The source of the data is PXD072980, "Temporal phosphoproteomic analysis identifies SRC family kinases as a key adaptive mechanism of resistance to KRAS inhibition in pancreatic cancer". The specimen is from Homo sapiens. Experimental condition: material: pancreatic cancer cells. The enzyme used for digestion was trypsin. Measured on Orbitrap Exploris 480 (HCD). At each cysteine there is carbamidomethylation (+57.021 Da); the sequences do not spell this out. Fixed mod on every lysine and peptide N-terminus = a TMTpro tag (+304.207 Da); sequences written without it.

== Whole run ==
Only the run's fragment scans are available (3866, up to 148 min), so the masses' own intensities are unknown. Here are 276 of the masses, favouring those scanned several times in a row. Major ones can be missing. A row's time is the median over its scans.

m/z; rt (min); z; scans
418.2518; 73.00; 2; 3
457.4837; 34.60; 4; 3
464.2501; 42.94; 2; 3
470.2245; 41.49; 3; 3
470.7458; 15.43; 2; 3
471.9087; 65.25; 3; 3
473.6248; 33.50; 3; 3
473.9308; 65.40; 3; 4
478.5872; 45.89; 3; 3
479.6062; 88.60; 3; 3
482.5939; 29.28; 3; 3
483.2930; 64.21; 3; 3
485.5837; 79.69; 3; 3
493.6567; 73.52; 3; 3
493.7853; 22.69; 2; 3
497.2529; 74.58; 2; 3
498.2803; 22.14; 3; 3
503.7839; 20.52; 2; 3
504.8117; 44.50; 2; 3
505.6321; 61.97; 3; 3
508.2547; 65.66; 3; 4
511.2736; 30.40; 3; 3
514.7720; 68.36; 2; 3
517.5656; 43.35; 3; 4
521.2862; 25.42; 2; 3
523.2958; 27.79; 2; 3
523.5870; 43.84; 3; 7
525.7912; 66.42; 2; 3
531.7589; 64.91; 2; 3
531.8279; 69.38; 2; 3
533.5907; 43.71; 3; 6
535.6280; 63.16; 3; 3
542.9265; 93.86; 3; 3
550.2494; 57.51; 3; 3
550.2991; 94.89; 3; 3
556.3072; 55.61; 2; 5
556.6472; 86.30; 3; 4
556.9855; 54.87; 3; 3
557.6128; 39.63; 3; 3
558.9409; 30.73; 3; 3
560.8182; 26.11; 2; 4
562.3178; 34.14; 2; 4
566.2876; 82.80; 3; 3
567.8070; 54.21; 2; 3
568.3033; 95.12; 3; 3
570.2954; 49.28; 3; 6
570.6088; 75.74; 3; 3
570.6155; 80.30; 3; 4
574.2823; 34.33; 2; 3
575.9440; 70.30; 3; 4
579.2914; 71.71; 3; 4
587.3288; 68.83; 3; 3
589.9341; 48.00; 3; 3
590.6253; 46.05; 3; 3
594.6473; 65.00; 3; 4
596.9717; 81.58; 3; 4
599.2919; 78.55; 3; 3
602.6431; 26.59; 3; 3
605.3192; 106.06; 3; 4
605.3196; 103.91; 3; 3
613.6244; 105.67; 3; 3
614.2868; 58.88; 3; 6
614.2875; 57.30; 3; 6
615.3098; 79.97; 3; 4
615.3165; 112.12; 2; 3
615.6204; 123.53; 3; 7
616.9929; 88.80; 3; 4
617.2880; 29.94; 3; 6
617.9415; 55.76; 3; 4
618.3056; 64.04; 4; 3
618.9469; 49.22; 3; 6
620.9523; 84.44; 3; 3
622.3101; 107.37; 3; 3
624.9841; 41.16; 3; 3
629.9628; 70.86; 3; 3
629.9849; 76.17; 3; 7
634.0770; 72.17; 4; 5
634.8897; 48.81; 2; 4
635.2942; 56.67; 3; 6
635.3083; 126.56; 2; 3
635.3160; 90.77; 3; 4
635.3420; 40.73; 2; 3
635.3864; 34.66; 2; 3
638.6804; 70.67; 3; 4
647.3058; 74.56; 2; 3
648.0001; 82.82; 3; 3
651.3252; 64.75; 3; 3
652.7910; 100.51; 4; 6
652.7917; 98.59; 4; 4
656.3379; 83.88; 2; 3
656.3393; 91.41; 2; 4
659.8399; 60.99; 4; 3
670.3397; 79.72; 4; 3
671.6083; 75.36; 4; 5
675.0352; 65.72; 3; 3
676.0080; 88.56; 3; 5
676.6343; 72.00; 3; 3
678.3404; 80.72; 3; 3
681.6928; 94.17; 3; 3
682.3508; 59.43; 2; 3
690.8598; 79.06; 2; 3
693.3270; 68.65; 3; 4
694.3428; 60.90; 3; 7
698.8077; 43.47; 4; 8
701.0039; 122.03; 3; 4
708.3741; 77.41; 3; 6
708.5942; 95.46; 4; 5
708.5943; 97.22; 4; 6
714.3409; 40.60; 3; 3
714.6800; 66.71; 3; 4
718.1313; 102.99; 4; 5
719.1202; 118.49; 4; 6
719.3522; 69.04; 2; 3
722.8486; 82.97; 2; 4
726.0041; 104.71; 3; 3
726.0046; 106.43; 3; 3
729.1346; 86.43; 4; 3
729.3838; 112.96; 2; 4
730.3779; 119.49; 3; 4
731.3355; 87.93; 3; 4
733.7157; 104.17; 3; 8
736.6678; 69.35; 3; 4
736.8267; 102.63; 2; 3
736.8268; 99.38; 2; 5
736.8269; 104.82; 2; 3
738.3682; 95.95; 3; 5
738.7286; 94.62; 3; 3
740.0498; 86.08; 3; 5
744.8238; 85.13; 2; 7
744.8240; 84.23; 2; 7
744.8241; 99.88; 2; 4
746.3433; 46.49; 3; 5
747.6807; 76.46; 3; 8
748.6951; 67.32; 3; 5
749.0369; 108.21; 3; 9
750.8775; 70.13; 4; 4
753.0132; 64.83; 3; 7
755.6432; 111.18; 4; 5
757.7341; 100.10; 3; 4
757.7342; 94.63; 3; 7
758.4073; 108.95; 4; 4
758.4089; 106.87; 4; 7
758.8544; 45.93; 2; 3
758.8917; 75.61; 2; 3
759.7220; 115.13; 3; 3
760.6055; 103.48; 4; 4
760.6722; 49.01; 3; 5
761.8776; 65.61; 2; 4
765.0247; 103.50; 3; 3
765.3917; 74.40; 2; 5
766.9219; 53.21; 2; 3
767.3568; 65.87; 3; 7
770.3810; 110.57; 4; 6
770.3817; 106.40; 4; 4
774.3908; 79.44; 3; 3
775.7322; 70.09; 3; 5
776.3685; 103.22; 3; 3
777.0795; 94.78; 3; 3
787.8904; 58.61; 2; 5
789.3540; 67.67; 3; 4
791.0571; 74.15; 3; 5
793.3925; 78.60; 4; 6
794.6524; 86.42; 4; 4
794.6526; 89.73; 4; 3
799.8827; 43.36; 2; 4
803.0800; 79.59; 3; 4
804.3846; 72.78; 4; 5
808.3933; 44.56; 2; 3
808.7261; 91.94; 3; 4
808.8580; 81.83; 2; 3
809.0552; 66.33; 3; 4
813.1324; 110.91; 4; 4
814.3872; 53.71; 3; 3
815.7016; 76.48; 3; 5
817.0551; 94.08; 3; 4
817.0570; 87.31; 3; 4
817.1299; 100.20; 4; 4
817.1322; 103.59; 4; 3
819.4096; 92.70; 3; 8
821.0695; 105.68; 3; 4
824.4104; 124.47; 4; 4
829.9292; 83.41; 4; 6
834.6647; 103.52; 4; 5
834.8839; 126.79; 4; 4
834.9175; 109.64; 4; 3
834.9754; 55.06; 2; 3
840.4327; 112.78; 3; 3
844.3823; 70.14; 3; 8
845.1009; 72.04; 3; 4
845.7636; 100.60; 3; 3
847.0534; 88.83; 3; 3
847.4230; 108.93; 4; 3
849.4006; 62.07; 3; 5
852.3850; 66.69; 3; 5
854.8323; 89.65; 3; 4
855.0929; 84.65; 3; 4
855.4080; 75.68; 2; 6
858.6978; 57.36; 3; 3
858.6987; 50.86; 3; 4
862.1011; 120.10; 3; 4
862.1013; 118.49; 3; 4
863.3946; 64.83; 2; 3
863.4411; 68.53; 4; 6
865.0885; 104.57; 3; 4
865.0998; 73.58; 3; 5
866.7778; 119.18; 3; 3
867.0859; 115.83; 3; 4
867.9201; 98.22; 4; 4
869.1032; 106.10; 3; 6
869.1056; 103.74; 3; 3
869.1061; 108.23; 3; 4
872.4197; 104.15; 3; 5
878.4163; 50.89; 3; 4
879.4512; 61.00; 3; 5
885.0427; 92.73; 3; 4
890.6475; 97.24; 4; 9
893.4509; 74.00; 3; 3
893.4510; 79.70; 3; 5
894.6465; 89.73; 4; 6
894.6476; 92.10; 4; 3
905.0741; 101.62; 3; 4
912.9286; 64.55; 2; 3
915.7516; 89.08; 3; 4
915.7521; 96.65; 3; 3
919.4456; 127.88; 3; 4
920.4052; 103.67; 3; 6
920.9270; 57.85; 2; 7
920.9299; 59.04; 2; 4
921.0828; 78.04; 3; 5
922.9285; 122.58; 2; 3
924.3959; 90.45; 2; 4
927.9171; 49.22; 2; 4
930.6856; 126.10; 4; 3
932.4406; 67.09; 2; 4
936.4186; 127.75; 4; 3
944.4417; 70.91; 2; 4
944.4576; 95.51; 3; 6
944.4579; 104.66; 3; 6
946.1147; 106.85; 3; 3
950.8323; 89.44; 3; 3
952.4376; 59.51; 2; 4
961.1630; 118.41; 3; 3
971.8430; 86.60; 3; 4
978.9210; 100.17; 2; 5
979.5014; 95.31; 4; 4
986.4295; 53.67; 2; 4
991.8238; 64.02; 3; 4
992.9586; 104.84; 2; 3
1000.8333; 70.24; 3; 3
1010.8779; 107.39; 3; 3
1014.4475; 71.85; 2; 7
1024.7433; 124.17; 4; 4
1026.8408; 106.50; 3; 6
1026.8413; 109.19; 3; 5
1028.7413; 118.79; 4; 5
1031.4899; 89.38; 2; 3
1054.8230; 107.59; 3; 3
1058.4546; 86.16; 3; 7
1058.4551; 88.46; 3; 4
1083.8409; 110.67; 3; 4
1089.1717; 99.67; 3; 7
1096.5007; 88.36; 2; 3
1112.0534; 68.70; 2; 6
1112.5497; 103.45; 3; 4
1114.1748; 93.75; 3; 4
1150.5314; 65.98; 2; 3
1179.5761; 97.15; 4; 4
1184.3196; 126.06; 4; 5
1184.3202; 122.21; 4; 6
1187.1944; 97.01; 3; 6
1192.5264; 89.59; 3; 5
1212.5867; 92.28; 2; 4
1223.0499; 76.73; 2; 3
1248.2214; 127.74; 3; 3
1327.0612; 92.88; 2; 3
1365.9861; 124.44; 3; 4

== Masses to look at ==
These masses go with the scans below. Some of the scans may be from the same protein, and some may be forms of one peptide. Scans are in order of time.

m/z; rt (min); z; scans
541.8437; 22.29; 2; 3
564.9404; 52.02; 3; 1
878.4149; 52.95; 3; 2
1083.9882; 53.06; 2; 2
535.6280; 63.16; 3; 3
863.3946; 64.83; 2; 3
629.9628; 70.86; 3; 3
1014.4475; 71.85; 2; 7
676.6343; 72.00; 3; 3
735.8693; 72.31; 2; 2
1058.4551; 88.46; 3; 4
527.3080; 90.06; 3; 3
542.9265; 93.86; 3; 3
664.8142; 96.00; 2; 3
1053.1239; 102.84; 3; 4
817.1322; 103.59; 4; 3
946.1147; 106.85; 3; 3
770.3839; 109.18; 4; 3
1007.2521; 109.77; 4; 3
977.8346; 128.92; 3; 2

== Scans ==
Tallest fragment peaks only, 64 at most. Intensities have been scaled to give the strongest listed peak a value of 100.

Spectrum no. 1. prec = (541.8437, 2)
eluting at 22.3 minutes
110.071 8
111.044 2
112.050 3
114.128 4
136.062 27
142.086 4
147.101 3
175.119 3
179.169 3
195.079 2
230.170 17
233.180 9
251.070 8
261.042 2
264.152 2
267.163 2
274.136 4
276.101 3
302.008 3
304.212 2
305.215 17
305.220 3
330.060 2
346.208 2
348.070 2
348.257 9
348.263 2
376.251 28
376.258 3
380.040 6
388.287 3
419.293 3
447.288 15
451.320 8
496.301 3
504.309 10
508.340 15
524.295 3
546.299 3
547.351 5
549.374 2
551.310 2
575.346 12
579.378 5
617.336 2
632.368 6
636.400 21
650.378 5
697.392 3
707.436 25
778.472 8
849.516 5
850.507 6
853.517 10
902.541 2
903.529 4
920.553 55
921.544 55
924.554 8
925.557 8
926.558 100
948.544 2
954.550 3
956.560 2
Fragment annotation: none made
Proposed sequence: unassigned

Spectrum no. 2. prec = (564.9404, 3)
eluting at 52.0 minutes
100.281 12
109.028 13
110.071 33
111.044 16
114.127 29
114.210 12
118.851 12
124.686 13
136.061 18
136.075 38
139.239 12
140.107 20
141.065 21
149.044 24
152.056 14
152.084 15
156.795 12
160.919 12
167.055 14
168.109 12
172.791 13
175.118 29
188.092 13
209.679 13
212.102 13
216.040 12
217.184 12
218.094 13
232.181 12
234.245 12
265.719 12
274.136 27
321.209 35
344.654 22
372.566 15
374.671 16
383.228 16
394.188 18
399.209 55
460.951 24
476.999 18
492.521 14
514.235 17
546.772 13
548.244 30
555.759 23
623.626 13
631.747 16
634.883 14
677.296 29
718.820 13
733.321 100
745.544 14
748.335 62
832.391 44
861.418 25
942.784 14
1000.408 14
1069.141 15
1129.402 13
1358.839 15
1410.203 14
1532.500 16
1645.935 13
Fragment annotation: y1+ at 175.118; y3+ at 399.209; y4+ at 514.235; y5+ at 677.296; y6+ at 748.335; y6++ at 374.671; y7+ at 861.418; b1+ at 548.244; b3+ at 733.321; b4+ at 832.391; imm H at 110.071; imm Y at 136.075; imm Y(ph) at 216.040
Proposed sequence: Y[Phospho]ANVIAYDHSR
P(correct): 0.90
Alternative assignments: Y[Phospho]GNIIAYDHSR [0.05]
More than one peptide fits the precursor and some of the fragments.

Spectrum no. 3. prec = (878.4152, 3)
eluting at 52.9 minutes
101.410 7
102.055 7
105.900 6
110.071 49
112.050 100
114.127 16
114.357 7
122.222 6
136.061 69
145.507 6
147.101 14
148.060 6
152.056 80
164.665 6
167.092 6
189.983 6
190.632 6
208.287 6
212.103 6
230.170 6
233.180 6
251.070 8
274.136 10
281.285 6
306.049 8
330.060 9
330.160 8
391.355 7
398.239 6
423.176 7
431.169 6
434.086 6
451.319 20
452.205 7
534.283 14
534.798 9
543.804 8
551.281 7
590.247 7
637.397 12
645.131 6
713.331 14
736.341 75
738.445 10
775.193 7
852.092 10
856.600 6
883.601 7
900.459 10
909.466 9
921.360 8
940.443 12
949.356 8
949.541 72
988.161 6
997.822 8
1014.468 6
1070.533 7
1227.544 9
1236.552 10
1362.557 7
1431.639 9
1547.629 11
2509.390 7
Fragment annotation: y1+ at 451.319; y2+ at 637.397; y3+ at 738.445; y5+ at 949.541; y6++ at 543.804; b2+ at 534.283; b4+ at 736.341; b9+ at 1362.557; b11+ at 1547.629; y6-H2O++ at 534.798; y13-H2O++ at 940.443; imm H at 110.071
Proposed sequence: NDSDPTY[Phospho]GQQGHPNTWK
P(correct): 0.85
Alternative assignments: NDSDPT[Phospho]YGQQGHPNTWK [0.10]
Positional isomers that this scan does not fully resolve.

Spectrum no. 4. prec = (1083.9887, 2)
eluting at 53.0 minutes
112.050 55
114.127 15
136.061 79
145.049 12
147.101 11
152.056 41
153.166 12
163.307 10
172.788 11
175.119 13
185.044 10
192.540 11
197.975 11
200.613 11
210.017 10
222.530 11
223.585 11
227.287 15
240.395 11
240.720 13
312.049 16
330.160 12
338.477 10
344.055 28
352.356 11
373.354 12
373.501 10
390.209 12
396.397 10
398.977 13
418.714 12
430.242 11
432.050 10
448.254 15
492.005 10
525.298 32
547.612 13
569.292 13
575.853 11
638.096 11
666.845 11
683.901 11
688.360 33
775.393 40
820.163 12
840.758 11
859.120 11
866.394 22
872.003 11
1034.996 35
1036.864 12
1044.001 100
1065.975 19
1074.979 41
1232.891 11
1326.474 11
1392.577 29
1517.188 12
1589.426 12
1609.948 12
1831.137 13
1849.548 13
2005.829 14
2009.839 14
Fragment annotation: y1+ at 175.119; y4+ at 390.209; y10+ at 866.394; y14+ at 1392.577; b2+ at 525.298; b3+ at 688.360; b4+ at 775.393; p-H3PO4++ at 1034.996; p-H2O++ at 1074.979
Proposed sequence: GYYSPY[Phospho]SVSGSGSTAGSR
P(correct): 0.90
Alternative assignments: none

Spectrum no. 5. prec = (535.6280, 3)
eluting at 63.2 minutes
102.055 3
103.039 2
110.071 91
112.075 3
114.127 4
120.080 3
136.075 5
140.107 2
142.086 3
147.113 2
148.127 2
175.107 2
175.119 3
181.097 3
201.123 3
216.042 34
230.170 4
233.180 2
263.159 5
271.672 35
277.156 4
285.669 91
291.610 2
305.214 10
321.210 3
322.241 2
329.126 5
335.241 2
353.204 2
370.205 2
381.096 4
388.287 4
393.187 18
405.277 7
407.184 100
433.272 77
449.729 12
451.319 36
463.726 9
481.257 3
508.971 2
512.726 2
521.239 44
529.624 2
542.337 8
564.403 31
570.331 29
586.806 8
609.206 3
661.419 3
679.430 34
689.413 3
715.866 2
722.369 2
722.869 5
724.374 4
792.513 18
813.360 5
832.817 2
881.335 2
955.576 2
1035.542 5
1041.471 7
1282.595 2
Fragment annotation: y1+ at 451.319; y2+ at 564.403; y3+ at 679.430; y4+ at 792.513; y5+ at 1035.542; y6++ at 586.806; b1+ at 433.272; b2+ at 570.331; b2++ at 285.669; b3+ at 813.360; b3++ at 407.184; b4++ at 463.726; b5+ at 1041.471; b5++ at 521.239; y3-H2O+ at 661.419; b2-NH3++ at 277.156; b5-NH3++ at 512.726; a1+ at 405.277; a2+ at 542.337; p-H2O+++ at 529.624; internal HY[Phospho] at 381.096; internal HY[Phospho]ID at 609.206; imm H at 110.071; imm Y at 136.075; imm Y(ph) at 216.042; whole tag at 305.214
Proposed sequence: QHY[Phospho]IDLK
P(correct): 0.99
Alternative assignments: none

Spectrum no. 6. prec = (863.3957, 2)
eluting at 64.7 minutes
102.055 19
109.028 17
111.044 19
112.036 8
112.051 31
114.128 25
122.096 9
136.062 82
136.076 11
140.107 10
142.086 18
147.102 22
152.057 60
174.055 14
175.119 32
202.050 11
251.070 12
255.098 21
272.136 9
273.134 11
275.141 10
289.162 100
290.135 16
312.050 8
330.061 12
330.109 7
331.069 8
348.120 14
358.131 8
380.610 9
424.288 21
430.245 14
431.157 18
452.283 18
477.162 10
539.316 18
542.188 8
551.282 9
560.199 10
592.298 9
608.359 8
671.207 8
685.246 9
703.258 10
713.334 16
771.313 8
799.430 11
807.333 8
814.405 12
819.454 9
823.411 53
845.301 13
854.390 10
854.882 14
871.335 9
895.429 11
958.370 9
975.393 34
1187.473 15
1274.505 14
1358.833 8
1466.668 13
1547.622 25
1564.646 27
Fragment annotation: y1+ at 175.119; y2+ at 289.162; y7+ at 975.393; y9+ at 1187.473; y10+ at 1274.505; b1+ at 452.283; b2+ at 539.316; y2-NH3+ at 272.136; y6-NH3+ at 871.335; y7-NH3+ at 958.370; a1+ at 424.288; p-H3PO4++ at 814.405; p-H2O++ at 854.390; p-NH3++ at 854.882; internal PDSQY[Phospho] at 671.207; imm Y at 136.076
Proposed sequence: FSPDSQY[Phospho]IDNR
P(correct): 0.99
Alternative assignments: none

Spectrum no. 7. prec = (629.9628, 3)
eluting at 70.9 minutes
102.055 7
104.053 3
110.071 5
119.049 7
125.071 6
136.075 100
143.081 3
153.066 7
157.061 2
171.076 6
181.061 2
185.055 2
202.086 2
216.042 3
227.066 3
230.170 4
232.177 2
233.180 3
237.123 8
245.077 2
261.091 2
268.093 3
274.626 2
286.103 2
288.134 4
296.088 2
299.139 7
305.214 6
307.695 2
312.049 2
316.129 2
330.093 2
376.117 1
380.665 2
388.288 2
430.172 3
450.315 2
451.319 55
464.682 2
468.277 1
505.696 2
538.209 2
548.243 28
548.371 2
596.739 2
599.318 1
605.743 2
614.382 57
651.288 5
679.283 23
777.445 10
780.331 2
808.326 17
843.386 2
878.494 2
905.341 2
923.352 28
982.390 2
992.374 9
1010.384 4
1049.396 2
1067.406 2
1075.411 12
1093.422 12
Fragment annotation: y1+ at 451.319; y2+ at 614.382; y2++ at 307.695; y3+ at 777.445; y4+ at 878.494; b1+ at 548.243; b2+ at 679.283; b3+ at 808.326; b4+ at 923.352; b5+ at 1010.384; b4-H2O+ at 905.341; b5-H2O+ at 992.374; b6-H2O+ at 1093.422; a2+ at 651.288; a3+ at 780.331; a5+ at 982.390; internal ED-H2O at 227.066; internal ED at 245.077; internal ME at 261.091; internal MED at 376.117; imm E at 102.055; imm M at 104.053; imm Y at 136.075; imm Y(ph) at 216.042; whole tag at 305.214
Proposed sequence: Y[Phospho]MEDSTYYK
P(correct): 0.99
Alternative assignments: none

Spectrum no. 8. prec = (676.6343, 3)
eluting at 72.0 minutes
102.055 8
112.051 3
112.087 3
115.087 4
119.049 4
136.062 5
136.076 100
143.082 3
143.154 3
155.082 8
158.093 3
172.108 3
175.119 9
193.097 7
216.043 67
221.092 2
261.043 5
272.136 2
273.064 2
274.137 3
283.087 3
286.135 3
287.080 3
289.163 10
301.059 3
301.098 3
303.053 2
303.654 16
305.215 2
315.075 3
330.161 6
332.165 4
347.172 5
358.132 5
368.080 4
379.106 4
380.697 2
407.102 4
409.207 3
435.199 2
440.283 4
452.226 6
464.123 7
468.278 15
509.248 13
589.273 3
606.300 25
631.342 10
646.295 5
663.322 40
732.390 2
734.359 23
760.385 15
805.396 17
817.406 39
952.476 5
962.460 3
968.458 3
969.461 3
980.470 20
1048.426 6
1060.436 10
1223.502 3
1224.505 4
Fragment annotation: y1+ at 175.119; y3+ at 289.163; y4+ at 452.226; y5+ at 509.248; y6+ at 606.300; y6++ at 303.654; y7+ at 663.322; y7++ at 332.165; y8+ at 734.359; y9+ at 805.396; y10+ at 1048.426; b1+ at 468.278; b2+ at 631.342; b3+ at 760.385; b4+ at 817.406; b5+ at 980.470; b6+ at 1223.502; y1-NH3+ at 158.093; y3-NH3+ at 272.136; y4-NH3+ at 435.199; y6-NH3+ at 589.273; y7-NH3+ at 646.295; b5-H2O+ at 962.460; a1+ at 440.283; a3+ at 732.390; a5+ at 952.476; internal AA-CO at 115.087; internal AA at 143.082; internal GP at 155.082; internal GY-CO at 193.097; internal GY at 221.092; internal Y[Phospho]A-CO at 287.080; internal Y[Phospho]A at 315.075; internal YY[Phospho]-CO at 379.106; internal YY[Phospho] at 407.102; internal GYY[Phospho] at 464.123; imm E at 102.055; imm R-NH3 at 112.087; imm Y at 136.076; imm Y(ph) at 216.043; whole tag at 305.215; b6+ 13C at 1224.505
Proposed sequence: YYEGYY[Phospho]AAGPGYGGR
P(correct): 0.90
Alternative assignments: YYEGY[Phospho]YAAGPGYGGR [0.05]
Positional isomers that this scan does not fully resolve.

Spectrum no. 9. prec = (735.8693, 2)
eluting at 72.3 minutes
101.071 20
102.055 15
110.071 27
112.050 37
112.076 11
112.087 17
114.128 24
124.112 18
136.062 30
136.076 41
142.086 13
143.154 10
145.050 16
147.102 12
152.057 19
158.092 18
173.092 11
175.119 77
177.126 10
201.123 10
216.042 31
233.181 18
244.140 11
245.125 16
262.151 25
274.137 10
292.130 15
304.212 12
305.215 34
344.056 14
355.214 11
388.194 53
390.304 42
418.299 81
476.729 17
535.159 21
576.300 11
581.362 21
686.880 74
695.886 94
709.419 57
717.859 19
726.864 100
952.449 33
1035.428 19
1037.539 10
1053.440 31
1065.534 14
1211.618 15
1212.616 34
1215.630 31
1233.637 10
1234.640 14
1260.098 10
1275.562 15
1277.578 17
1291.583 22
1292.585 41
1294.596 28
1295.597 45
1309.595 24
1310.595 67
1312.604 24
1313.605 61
Fragment annotation: none made
Proposed sequence: unassigned

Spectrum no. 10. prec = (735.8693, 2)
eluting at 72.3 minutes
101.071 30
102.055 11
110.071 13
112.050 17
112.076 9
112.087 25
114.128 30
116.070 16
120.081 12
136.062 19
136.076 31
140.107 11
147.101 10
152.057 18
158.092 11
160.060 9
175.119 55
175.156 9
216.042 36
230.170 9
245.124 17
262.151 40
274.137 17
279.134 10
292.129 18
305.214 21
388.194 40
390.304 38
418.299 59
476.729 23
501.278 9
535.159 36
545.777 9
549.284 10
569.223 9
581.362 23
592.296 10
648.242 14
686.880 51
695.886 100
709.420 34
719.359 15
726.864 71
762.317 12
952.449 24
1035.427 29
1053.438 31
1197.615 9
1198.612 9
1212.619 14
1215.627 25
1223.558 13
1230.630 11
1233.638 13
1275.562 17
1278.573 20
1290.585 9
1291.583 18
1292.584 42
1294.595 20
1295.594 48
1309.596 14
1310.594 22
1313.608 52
Fragment annotation: none made
Proposed sequence: no confident match

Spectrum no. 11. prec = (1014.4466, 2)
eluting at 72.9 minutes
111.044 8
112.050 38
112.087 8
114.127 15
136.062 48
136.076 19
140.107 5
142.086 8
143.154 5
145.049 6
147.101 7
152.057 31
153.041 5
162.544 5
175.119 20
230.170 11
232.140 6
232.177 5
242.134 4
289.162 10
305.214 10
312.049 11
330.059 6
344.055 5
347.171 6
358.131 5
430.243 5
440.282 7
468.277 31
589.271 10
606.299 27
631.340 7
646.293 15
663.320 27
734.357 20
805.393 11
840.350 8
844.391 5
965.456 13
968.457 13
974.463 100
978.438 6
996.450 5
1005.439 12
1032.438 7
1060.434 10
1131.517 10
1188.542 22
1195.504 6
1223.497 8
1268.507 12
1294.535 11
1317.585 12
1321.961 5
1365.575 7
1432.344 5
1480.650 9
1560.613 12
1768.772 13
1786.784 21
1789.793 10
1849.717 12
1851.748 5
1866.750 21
Same neutral mass as scan 8, at another charge. A modification may sit on another residue here, which would move the fragments between the two sites. Recurring here: scan 8's b1+, b6+, y1+, y3+, y6+, y7+, y8+ and y9+.
Fragment annotation: y1+ at 175.119; y2+ at 232.140; y3+ at 289.162; y6+ at 606.299; y7+ at 663.320; y8+ at 734.357; y9+ at 805.393; y10+ at 968.457; y11+ at 1131.517; y12+ at 1188.542; y13+ at 1317.585; y14+ at 1560.613; b1+ at 468.277; b3+ at 840.350; b5+ at 1060.434; b6+ at 1223.497; b7+ at 1294.535; b8+ at 1365.575; y6-NH3+ at 589.271; y7-NH3+ at 646.293; a1+ at 440.282; a5+ at 1032.438; a6+ at 1195.504; p-H3PO4++ at 965.456; p-H2O++ at 1005.439; imm R-NH3 at 112.087; imm Y at 136.076; whole tag at 305.214
Proposed sequence: YY[Phospho]EGYYAAGPGYGGR
P(correct): 0.98
Alternative assignments: none

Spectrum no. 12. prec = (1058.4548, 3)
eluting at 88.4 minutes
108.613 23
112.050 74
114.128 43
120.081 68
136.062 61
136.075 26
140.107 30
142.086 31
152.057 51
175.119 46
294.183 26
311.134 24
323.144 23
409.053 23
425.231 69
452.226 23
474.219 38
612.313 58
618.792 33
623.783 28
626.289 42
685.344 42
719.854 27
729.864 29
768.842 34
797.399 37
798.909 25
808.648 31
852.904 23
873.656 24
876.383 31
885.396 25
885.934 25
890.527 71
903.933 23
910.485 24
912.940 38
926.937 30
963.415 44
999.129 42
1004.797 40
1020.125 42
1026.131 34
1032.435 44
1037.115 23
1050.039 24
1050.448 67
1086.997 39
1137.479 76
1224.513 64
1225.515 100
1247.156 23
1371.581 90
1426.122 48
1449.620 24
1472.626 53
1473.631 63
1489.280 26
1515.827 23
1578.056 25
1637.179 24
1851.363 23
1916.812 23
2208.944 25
Fragment annotation: y1+ at 175.119; y4+ at 452.226; y6+ at 626.289; y8+ at 876.383; y9+ at 963.415; y10+ at 1050.448; y11+ at 1137.479; y12+ at 1224.513; y13+ at 1371.581; y14+ at 1472.626; b5++ at 474.219; y10-H2O+ at 1032.435; b3-H3PO4++ at 294.183; b5-H3PO4++ at 425.231; b12-H2O++ at 768.842; b14-H3PO4++ at 852.904; p-CH4SO+++ at 1037.115; imm F at 120.081; imm Y at 136.075; y14+ 13C at 1473.631
Proposed sequence: RGS[Phospho]FDATGSGFSM[Oxidation]TFSSSSYSSSGYGR
P(correct): 0.90
Alternative assignments: none

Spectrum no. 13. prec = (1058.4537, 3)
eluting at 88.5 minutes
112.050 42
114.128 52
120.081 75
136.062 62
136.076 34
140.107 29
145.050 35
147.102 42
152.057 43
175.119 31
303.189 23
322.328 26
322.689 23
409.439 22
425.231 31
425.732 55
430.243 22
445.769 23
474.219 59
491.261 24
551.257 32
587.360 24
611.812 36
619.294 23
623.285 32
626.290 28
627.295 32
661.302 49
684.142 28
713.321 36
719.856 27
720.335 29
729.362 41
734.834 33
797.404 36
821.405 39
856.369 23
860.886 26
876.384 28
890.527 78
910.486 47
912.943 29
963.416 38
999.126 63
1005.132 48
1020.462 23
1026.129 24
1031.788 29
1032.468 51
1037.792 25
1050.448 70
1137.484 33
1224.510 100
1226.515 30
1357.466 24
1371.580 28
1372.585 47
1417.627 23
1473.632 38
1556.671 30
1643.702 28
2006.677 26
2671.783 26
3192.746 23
Same precursor as scan 12 and at about the same time. Shared peaks include that scan's y1+, y6+, y8+, y9+, y10+, y11+, y12+ and y13+.
Fragment annotation: y1+ at 175.119; y6+ at 626.290; y7+ at 713.321; y8+ at 876.384; y9+ at 963.416; y10+ at 1050.448; y11+ at 1137.484; y12+ at 1224.510; y13+ at 1371.580; b5++ at 474.219; b3-H3PO4+ at 587.360; b5-H3PO4++ at 425.231; b7-H2O++ at 551.257; b9-H2O++ at 623.285; b10-H3PO4++ at 611.812; imm F at 120.081; imm Y at 136.076; y13+ 13C at 1372.585
Proposed sequence: RGS[Phospho]FDATGSGFSM[Oxidation]TFSSSSYSSSGYGR
P(correct): 0.90
Alternative assignments: none

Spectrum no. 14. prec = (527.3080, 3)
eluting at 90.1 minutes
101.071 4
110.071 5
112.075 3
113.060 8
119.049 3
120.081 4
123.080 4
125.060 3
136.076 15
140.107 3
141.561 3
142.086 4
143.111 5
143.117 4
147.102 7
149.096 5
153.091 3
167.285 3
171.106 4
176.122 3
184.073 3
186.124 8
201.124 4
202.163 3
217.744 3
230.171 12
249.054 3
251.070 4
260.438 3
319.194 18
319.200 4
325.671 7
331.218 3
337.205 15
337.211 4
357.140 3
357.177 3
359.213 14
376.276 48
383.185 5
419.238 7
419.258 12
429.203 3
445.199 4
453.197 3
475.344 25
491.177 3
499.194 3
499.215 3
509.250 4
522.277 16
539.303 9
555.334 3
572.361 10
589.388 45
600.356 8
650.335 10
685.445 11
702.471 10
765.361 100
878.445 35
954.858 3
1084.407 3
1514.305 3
Fragment annotation: none made
Proposed sequence: no peptide assigned

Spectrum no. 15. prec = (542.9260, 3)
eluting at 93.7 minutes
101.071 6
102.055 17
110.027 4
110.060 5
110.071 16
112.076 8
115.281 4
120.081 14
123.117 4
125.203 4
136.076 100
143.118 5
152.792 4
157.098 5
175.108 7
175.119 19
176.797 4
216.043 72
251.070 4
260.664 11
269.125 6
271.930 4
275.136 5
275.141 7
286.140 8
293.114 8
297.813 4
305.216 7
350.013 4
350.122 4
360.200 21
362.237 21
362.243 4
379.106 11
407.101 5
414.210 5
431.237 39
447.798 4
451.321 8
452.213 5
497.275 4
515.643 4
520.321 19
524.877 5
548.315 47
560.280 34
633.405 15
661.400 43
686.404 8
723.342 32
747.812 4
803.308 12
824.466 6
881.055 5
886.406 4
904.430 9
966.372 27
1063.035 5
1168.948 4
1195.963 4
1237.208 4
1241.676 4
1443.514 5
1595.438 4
Fragment annotation: y1+ at 175.119; y3+ at 360.200; y4+ at 431.237; y5+ at 560.280; y6+ at 723.342; y7+ at 966.372; b1+ at 362.237; b2+ at 548.315; b3+ at 661.400; b4+ at 904.430; y4-NH3+ at 414.210; a2+ at 520.321; a3+ at 633.405; internal YE at 293.114; internal Y[Phospho]Y-CO at 379.106; internal Y[Phospho]Y at 407.101; imm Q at 101.071; imm E at 102.055; imm Y at 136.076; imm Y(ph) at 216.043; whole tag at 305.216
Proposed sequence: GWLY[Phospho]YEAGQR
P(correct): 0.80
Alternative assignments: GWLYY[Phospho]EAGQR [0.20]
Positional isomers that this scan does not fully resolve.

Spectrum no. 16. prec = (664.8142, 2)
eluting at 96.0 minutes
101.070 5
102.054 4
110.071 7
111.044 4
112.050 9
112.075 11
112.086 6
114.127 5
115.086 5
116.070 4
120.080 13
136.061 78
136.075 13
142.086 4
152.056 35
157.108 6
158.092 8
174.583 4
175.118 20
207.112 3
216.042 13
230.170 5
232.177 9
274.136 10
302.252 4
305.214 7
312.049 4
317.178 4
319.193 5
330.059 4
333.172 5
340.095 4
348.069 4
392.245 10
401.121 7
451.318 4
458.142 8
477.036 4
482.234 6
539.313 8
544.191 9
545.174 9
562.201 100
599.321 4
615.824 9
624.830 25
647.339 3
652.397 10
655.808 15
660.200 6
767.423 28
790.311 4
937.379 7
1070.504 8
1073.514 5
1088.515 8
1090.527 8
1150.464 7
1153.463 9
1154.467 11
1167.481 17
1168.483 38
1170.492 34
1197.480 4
Fragment annotation: y1+ at 175.118; y4+ at 562.201; y6+ at 790.311; y7+ at 937.379; b1+ at 392.245; b2+ at 539.313; b3+ at 652.397; b4+ at 767.423; y1-H2O+ at 157.108; y1-NH3+ at 158.092; y2-NH3+ at 401.121; y3-NH3+ at 458.142; y4-H2O+ at 544.191; y4-NH3+ at 545.174; y5-NH3+ at 660.200; p-H3PO4++ at 615.824; p-H2O++ at 655.808; imm R-NH3 at 112.086; imm F at 120.080; imm Y at 136.075; imm Y(ph) at 216.042; whole tag at 305.214
Proposed sequence: SFLDSGY[Phospho]R
P(correct): 0.99
Alternative assignments: none

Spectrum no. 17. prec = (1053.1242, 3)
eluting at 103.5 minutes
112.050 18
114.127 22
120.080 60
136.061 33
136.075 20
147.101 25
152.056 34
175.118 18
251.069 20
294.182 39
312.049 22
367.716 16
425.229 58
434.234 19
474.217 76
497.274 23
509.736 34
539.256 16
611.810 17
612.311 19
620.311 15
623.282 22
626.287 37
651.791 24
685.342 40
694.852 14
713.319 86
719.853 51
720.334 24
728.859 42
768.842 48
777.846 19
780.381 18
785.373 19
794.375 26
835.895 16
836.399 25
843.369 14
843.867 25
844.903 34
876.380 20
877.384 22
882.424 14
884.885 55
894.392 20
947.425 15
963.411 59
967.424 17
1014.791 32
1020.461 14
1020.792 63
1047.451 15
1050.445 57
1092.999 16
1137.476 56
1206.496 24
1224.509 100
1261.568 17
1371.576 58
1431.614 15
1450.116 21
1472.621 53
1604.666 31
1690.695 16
Against scan 13, the neutral mass is about 15.99 Da lighter. Recurring here: scan 13's y6+, y7+, y8+, y9+, y10+, y11+, y12+ and y13+.
Fragment annotation: y1+ at 175.118; y5+ at 539.256; y6+ at 626.287; y7+ at 713.319; y8+ at 876.380; y9+ at 963.411; y10+ at 1050.445; y11+ at 1137.476; y12+ at 1224.509; y13+ at 1371.576; y14+ at 1472.621; y16+ at 1690.695; b5+ at 947.425; b5++ at 474.217; b6++ at 509.736; b12++ at 777.846; b13++ at 843.369; b15++ at 967.424; y12-H2O+ at 1206.496; b3-H3PO4++ at 294.182; b4-H3PO4++ at 367.716; b5-H3PO4++ at 425.229; b9-H2O++ at 623.282; b10-H3PO4++ at 611.810; b10-H2O++ at 651.791; b12-H3PO4++ at 728.859; b12-H2O++ at 768.842; b13-H3PO4++ at 794.375; b14-H3PO4++ at 844.903; b14-H2O++ at 884.885; p-H3PO4+++ at 1020.461; p-NH3+++ at 1047.451; imm F at 120.080; imm Y at 136.075; b10-H3PO4++ 13C at 612.311; b13++ 13C at 843.867; y8+ 13C at 877.384
Proposed sequence: RGS[Phospho]FDATGSGFSMTFSSSSYSSSGYGR
P(correct): 0.99
Alternative assignments: none

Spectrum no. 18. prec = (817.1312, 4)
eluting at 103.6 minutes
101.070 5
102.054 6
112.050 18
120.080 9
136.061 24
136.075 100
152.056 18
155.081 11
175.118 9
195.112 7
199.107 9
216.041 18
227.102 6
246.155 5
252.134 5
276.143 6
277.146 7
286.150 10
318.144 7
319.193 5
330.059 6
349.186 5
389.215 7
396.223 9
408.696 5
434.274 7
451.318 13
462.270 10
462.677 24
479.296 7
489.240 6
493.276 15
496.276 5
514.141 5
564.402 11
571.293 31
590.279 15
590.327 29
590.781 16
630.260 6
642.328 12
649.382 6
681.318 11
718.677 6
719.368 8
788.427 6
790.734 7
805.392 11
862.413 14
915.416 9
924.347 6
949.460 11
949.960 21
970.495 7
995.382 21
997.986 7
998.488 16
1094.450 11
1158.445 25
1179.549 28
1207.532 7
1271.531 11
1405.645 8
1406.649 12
Fragment annotation: y1+ at 175.118; y5+ at 571.293; y5++ at 286.150; y6+ at 642.328; y7+ at 805.392; y8+ at 862.413; y11+ at 1179.549; y11++ at 590.279; y13+ at 1405.645; y18++ at 949.460; y19++ at 997.986; b4+ at 681.318; b5+ at 924.347; b6+ at 995.382; b7+ at 1158.445; b8+ at 1271.531; b7-CH4SO+ at 1094.450; b8-CH4SO+ at 1207.532; internal PG at 155.081; internal PP at 195.112; internal PE-CO at 199.107; internal PE at 227.102; internal PPG at 252.134; internal PGY at 318.144; internal PPPG at 349.186; internal PGLQ at 396.223; internal PPPGL at 462.270; internal PPGLQ at 493.276; internal PPPGLQ at 590.327; imm Q at 101.070; imm E at 102.054; imm Y at 136.075; imm Y(ph) at 216.041; y11++ 13C at 590.781; y18++ 13C at 949.960; y19++ 13C at 998.488; y13+ 13C at 1406.649
Proposed sequence: GGM[Oxidation]DY[Phospho]AYIPPPGLQPEPGYGYAPNQGR
P(correct): 0.99
Alternative assignments: none

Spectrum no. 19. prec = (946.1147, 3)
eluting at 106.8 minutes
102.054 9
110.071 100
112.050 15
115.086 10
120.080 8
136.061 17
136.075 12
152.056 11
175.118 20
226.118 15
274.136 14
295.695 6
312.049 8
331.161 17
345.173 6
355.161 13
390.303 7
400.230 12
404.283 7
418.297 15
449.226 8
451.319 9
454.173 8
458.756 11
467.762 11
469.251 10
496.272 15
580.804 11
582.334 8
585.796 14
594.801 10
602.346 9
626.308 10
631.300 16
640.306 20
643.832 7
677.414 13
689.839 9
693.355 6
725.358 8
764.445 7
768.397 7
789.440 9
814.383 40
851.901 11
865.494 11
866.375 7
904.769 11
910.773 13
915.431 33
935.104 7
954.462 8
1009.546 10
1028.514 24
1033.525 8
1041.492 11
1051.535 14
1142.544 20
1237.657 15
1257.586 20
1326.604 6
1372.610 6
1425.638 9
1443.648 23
Fragment annotation: y1+ at 175.118; y3+ at 400.230; y7+ at 866.375; b4+ at 677.414; b5+ at 764.445; b6+ at 865.494; b8+ at 1009.546; b10+ at 1237.657; y4-H3PO4+ at 469.251; y5-H3PO4+ at 582.334; y7-H3PO4+ at 768.397; y8-H3PO4++ at 449.226; y9-H3PO4+ at 954.462; y10-H3PO4+ at 1041.492; imm E at 102.054
Proposed sequence: ATLSSTSGLDLMSESGEGEIS[Phospho]PQR
P(correct): 0.99
Alternative assignments: none

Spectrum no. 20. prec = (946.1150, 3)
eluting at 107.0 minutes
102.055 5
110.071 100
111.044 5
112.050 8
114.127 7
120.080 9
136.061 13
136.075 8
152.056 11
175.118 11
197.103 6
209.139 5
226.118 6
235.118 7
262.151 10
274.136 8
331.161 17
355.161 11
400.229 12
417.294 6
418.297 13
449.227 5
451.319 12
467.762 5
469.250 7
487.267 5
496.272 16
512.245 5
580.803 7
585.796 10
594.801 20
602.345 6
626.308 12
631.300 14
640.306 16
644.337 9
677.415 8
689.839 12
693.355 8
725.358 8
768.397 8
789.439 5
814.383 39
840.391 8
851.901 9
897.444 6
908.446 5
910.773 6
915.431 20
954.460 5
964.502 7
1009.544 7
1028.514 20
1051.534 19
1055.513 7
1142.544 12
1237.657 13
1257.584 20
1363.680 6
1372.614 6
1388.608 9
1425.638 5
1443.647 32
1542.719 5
The same precursor as scan 19 and at about the same time. Shared peaks include that scan's b4+, b8+, b10+, y1+ and y3+.
Fragment annotation: y1+ at 175.118; y3+ at 400.229; b4+ at 677.415; b8+ at 1009.544; b10+ at 1237.657; y4-H3PO4+ at 469.250; y7-H3PO4+ at 768.397; y8-H3PO4+ at 897.444; y8-H3PO4++ at 449.227; y9-H3PO4+ at 954.460; y13-H3PO4+ at 1388.608; imm E at 102.055
Proposed sequence: ATLSSTSGLDLMSESGEGEIS[Phospho]PQR
P(correct): 0.90
Alternative assignments: none

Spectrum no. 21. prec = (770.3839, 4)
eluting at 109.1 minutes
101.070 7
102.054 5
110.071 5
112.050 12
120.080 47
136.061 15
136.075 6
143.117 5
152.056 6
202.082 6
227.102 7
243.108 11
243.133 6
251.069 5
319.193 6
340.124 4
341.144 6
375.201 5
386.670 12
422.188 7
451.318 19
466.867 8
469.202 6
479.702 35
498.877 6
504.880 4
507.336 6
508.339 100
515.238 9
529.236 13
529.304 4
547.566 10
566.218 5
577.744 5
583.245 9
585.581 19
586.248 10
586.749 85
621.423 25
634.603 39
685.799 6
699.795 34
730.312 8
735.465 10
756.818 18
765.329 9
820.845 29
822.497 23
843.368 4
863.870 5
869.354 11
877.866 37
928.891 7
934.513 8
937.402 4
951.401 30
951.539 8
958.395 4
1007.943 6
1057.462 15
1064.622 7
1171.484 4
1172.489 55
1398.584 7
Fragment annotation: y1+ at 451.318; y2+ at 508.339; y3+ at 621.423; y4+ at 735.465; y5+ at 822.497; y6+ at 951.539; y7+ at 1064.622; b2+ at 529.304; b3++ at 386.670; b4+ at 843.368; b4++ at 422.188; b5+ at 958.395; b5++ at 479.702; b6+ at 1057.462; b6++ at 529.236; b7+ at 1172.489; b7++ at 586.749; b9+ at 1398.584; b9++ at 699.795; b10++ at 756.818; b11++ at 820.845; b12++ at 877.866; b13++ at 951.401; b14++ at 1007.943; y6-NH3+ at 934.513; b7-H2O++ at 577.744; b12-NH3++ at 869.354; internal SN at 202.082; internal PE at 227.102; internal NQ at 243.108; internal LE at 243.133; internal PEN at 341.144; internal NFL at 375.201; internal PENQ at 469.202; internal PENQN at 583.245; internal PENQNF at 730.312; imm Q at 101.070; imm E at 102.054; imm H at 110.071; imm F at 120.080; imm Y at 136.075
Proposed sequence: SHY[Phospho]ADVDPENQNFLLESNLGK
P(correct): 0.99
Alternative assignments: none

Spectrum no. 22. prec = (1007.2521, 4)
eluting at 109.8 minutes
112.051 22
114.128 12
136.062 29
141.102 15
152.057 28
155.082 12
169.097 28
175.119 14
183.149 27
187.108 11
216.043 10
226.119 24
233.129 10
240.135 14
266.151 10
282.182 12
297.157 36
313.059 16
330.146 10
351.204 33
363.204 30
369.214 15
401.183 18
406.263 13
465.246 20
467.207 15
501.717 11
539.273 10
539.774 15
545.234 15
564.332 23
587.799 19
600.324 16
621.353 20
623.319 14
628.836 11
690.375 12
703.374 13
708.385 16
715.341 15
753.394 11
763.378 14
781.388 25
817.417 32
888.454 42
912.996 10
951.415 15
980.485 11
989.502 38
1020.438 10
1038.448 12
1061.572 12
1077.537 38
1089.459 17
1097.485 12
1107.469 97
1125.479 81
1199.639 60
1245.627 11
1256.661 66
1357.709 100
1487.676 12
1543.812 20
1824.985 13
Fragment annotation: y1+ at 175.119; y6+ at 703.374; y7+ at 817.417; y8+ at 888.454; y9+ at 989.502; y11+ at 1199.639; y11++ at 600.324; y12+ at 1256.661; y12++ at 628.836; y13+ at 1357.709; y15+ at 1543.812; y18+ at 1824.985; y18++ at 912.996; b1+ at 406.263; b3+ at 564.332; b4+ at 621.353; b5+ at 708.385; b6+ at 951.415; b7+ at 1038.448; b8+ at 1125.479; b12+ at 1487.676; b5-H2O+ at 690.375; b7-H2O+ at 1020.438; b8-H2O+ at 1107.469; a8+ at 1097.485; internal PA-CO at 141.102; internal GP at 155.082; internal PA at 169.097; internal SV at 187.108; internal PQ at 226.119; internal APA at 240.135; internal PPA at 266.151; internal PAL at 282.182; internal APQ at 297.157; internal PPPA at 363.204; internal PALS at 369.214; internal PQAPA at 465.246; internal PPPAPY at 623.319; imm Y(ph) at 216.043
Proposed sequence: TSAGSY[Phospho]SSPPPAPYSAPQAPALSVTGPITANSEQIAR
P(correct): 0.99
Alternative assignments: none

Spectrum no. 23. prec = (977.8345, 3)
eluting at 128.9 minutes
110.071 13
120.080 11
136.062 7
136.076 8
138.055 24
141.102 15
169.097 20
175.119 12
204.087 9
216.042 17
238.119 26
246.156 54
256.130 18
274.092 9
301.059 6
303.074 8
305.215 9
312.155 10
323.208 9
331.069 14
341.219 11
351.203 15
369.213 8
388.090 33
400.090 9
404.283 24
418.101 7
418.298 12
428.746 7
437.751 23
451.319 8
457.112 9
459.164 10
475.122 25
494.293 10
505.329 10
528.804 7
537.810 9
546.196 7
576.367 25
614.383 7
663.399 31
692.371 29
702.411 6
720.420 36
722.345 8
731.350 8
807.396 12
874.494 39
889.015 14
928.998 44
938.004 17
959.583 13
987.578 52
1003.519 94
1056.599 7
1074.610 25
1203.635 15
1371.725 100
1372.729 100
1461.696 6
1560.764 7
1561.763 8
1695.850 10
Fragment annotation: y1+ at 175.119; y2+ at 246.156; y6+ at 692.371; y7+ at 807.396; y9+ at 1003.519; y11+ at 1203.635; y13+ at 1371.725; b1+ at 404.283; b2+ at 505.329; b3+ at 576.367; b4+ at 663.399; b5+ at 720.420; b7+ at 874.494; b8+ at 987.578; b9+ at 1074.610; b12+ at 1461.696; b13+ at 1560.764; b5-H2O+ at 702.411; b9-H2O+ at 1056.599; a8+ at 959.583; internal PA-CO at 141.102; internal PA at 169.097; internal PAS-H2O at 238.119; internal PAS at 256.130; internal Y[Phospho]G at 301.059; internal SY[Phospho]-CO at 303.074; internal PVD at 312.155; internal SY[Phospho] at 331.069; internal PASL at 369.213; internal SY[Phospho]G at 388.090; internal SSY[Phospho]-H2O at 400.090; internal SSY[Phospho] at 418.101; internal SSY[Phospho]G at 475.122; imm F at 120.080; imm Y at 136.076; imm Y(ph) at 216.042; whole tag at 305.215; y13+ 13C at 1372.729; b13+ 13C at 1561.763
Proposed sequence: VTASGPGLSSY[Phospho]GVPASLPVDFAIDAR
P(correct): 0.98
Alternative assignments: none

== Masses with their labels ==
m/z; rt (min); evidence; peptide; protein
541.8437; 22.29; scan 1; unknown; -
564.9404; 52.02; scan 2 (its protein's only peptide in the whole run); Y[Phospho]ANVIAYDHSR; PTPRS (or a close relative) (rests on one peptide)
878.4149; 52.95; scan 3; NDSDPTY[Phospho]GQQGHPNTWK (site uncertain); LPP
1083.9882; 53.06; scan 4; GYYSPY[Phospho]SVSGSGSTAGSR; PLEC
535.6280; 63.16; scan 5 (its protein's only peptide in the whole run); QHY[Phospho]IDLK; NME2 (or a close relative) (rests on one peptide)
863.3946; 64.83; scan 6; FSPDSQY[Phospho]IDNR; PARD3
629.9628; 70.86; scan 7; Y[Phospho]MEDSTYYK; PTK2
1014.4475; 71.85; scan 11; YY[Phospho]EGYYAAGPGYGGR; LPP
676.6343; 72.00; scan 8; YYEGYY[Phospho]AAGPGYGGR (site uncertain); LPP
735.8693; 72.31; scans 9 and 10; unknown; -
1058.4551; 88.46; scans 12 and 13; RGS[Phospho]FDATGSGFSM[Oxidation]TFSSSSYSSSGYGR; PLEC
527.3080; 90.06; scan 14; unknown; -
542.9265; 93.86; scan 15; GWLY[Phospho]YEAGQR (site uncertain); PLEC
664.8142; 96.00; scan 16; SFLDSGY[Phospho]R; VCL
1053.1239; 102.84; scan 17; RGS[Phospho]FDATGSGFSMTFSSSSYSSSGYGR; PLEC
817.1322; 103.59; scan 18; GGM[Oxidation]DY[Phospho]AYIPPPGLQPEPGYGYAPNQGR; LPP
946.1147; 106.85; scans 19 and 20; ATLSSTSGLDLMSESGEGEIS[Phospho]PQR; LMO7
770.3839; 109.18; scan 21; SHY[Phospho]ADVDPENQNFLLESNLGK; SLC38A2
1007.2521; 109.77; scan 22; TSAGSY[Phospho]SSPPPAPYSAPQAPALSVTGPITANSEQIAR; TOM1L2
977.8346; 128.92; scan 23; VTASGPGLSSY[Phospho]GVPASLPVDFAIDAR; FLNB

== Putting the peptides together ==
- Scans 3, 8, 11 and 18: 3 peptides of Lipoma-preferred partner (LPP, Q93052). These scans cover residues 269-327 of its 612 residues.
- Scans 4, 12, 13, 15 and 17: 3 peptides of Plectin (PLEC, Q15149). These scans cover residues 4514-4523, 4610-4627 and 4640-4666 of its 4684 residues.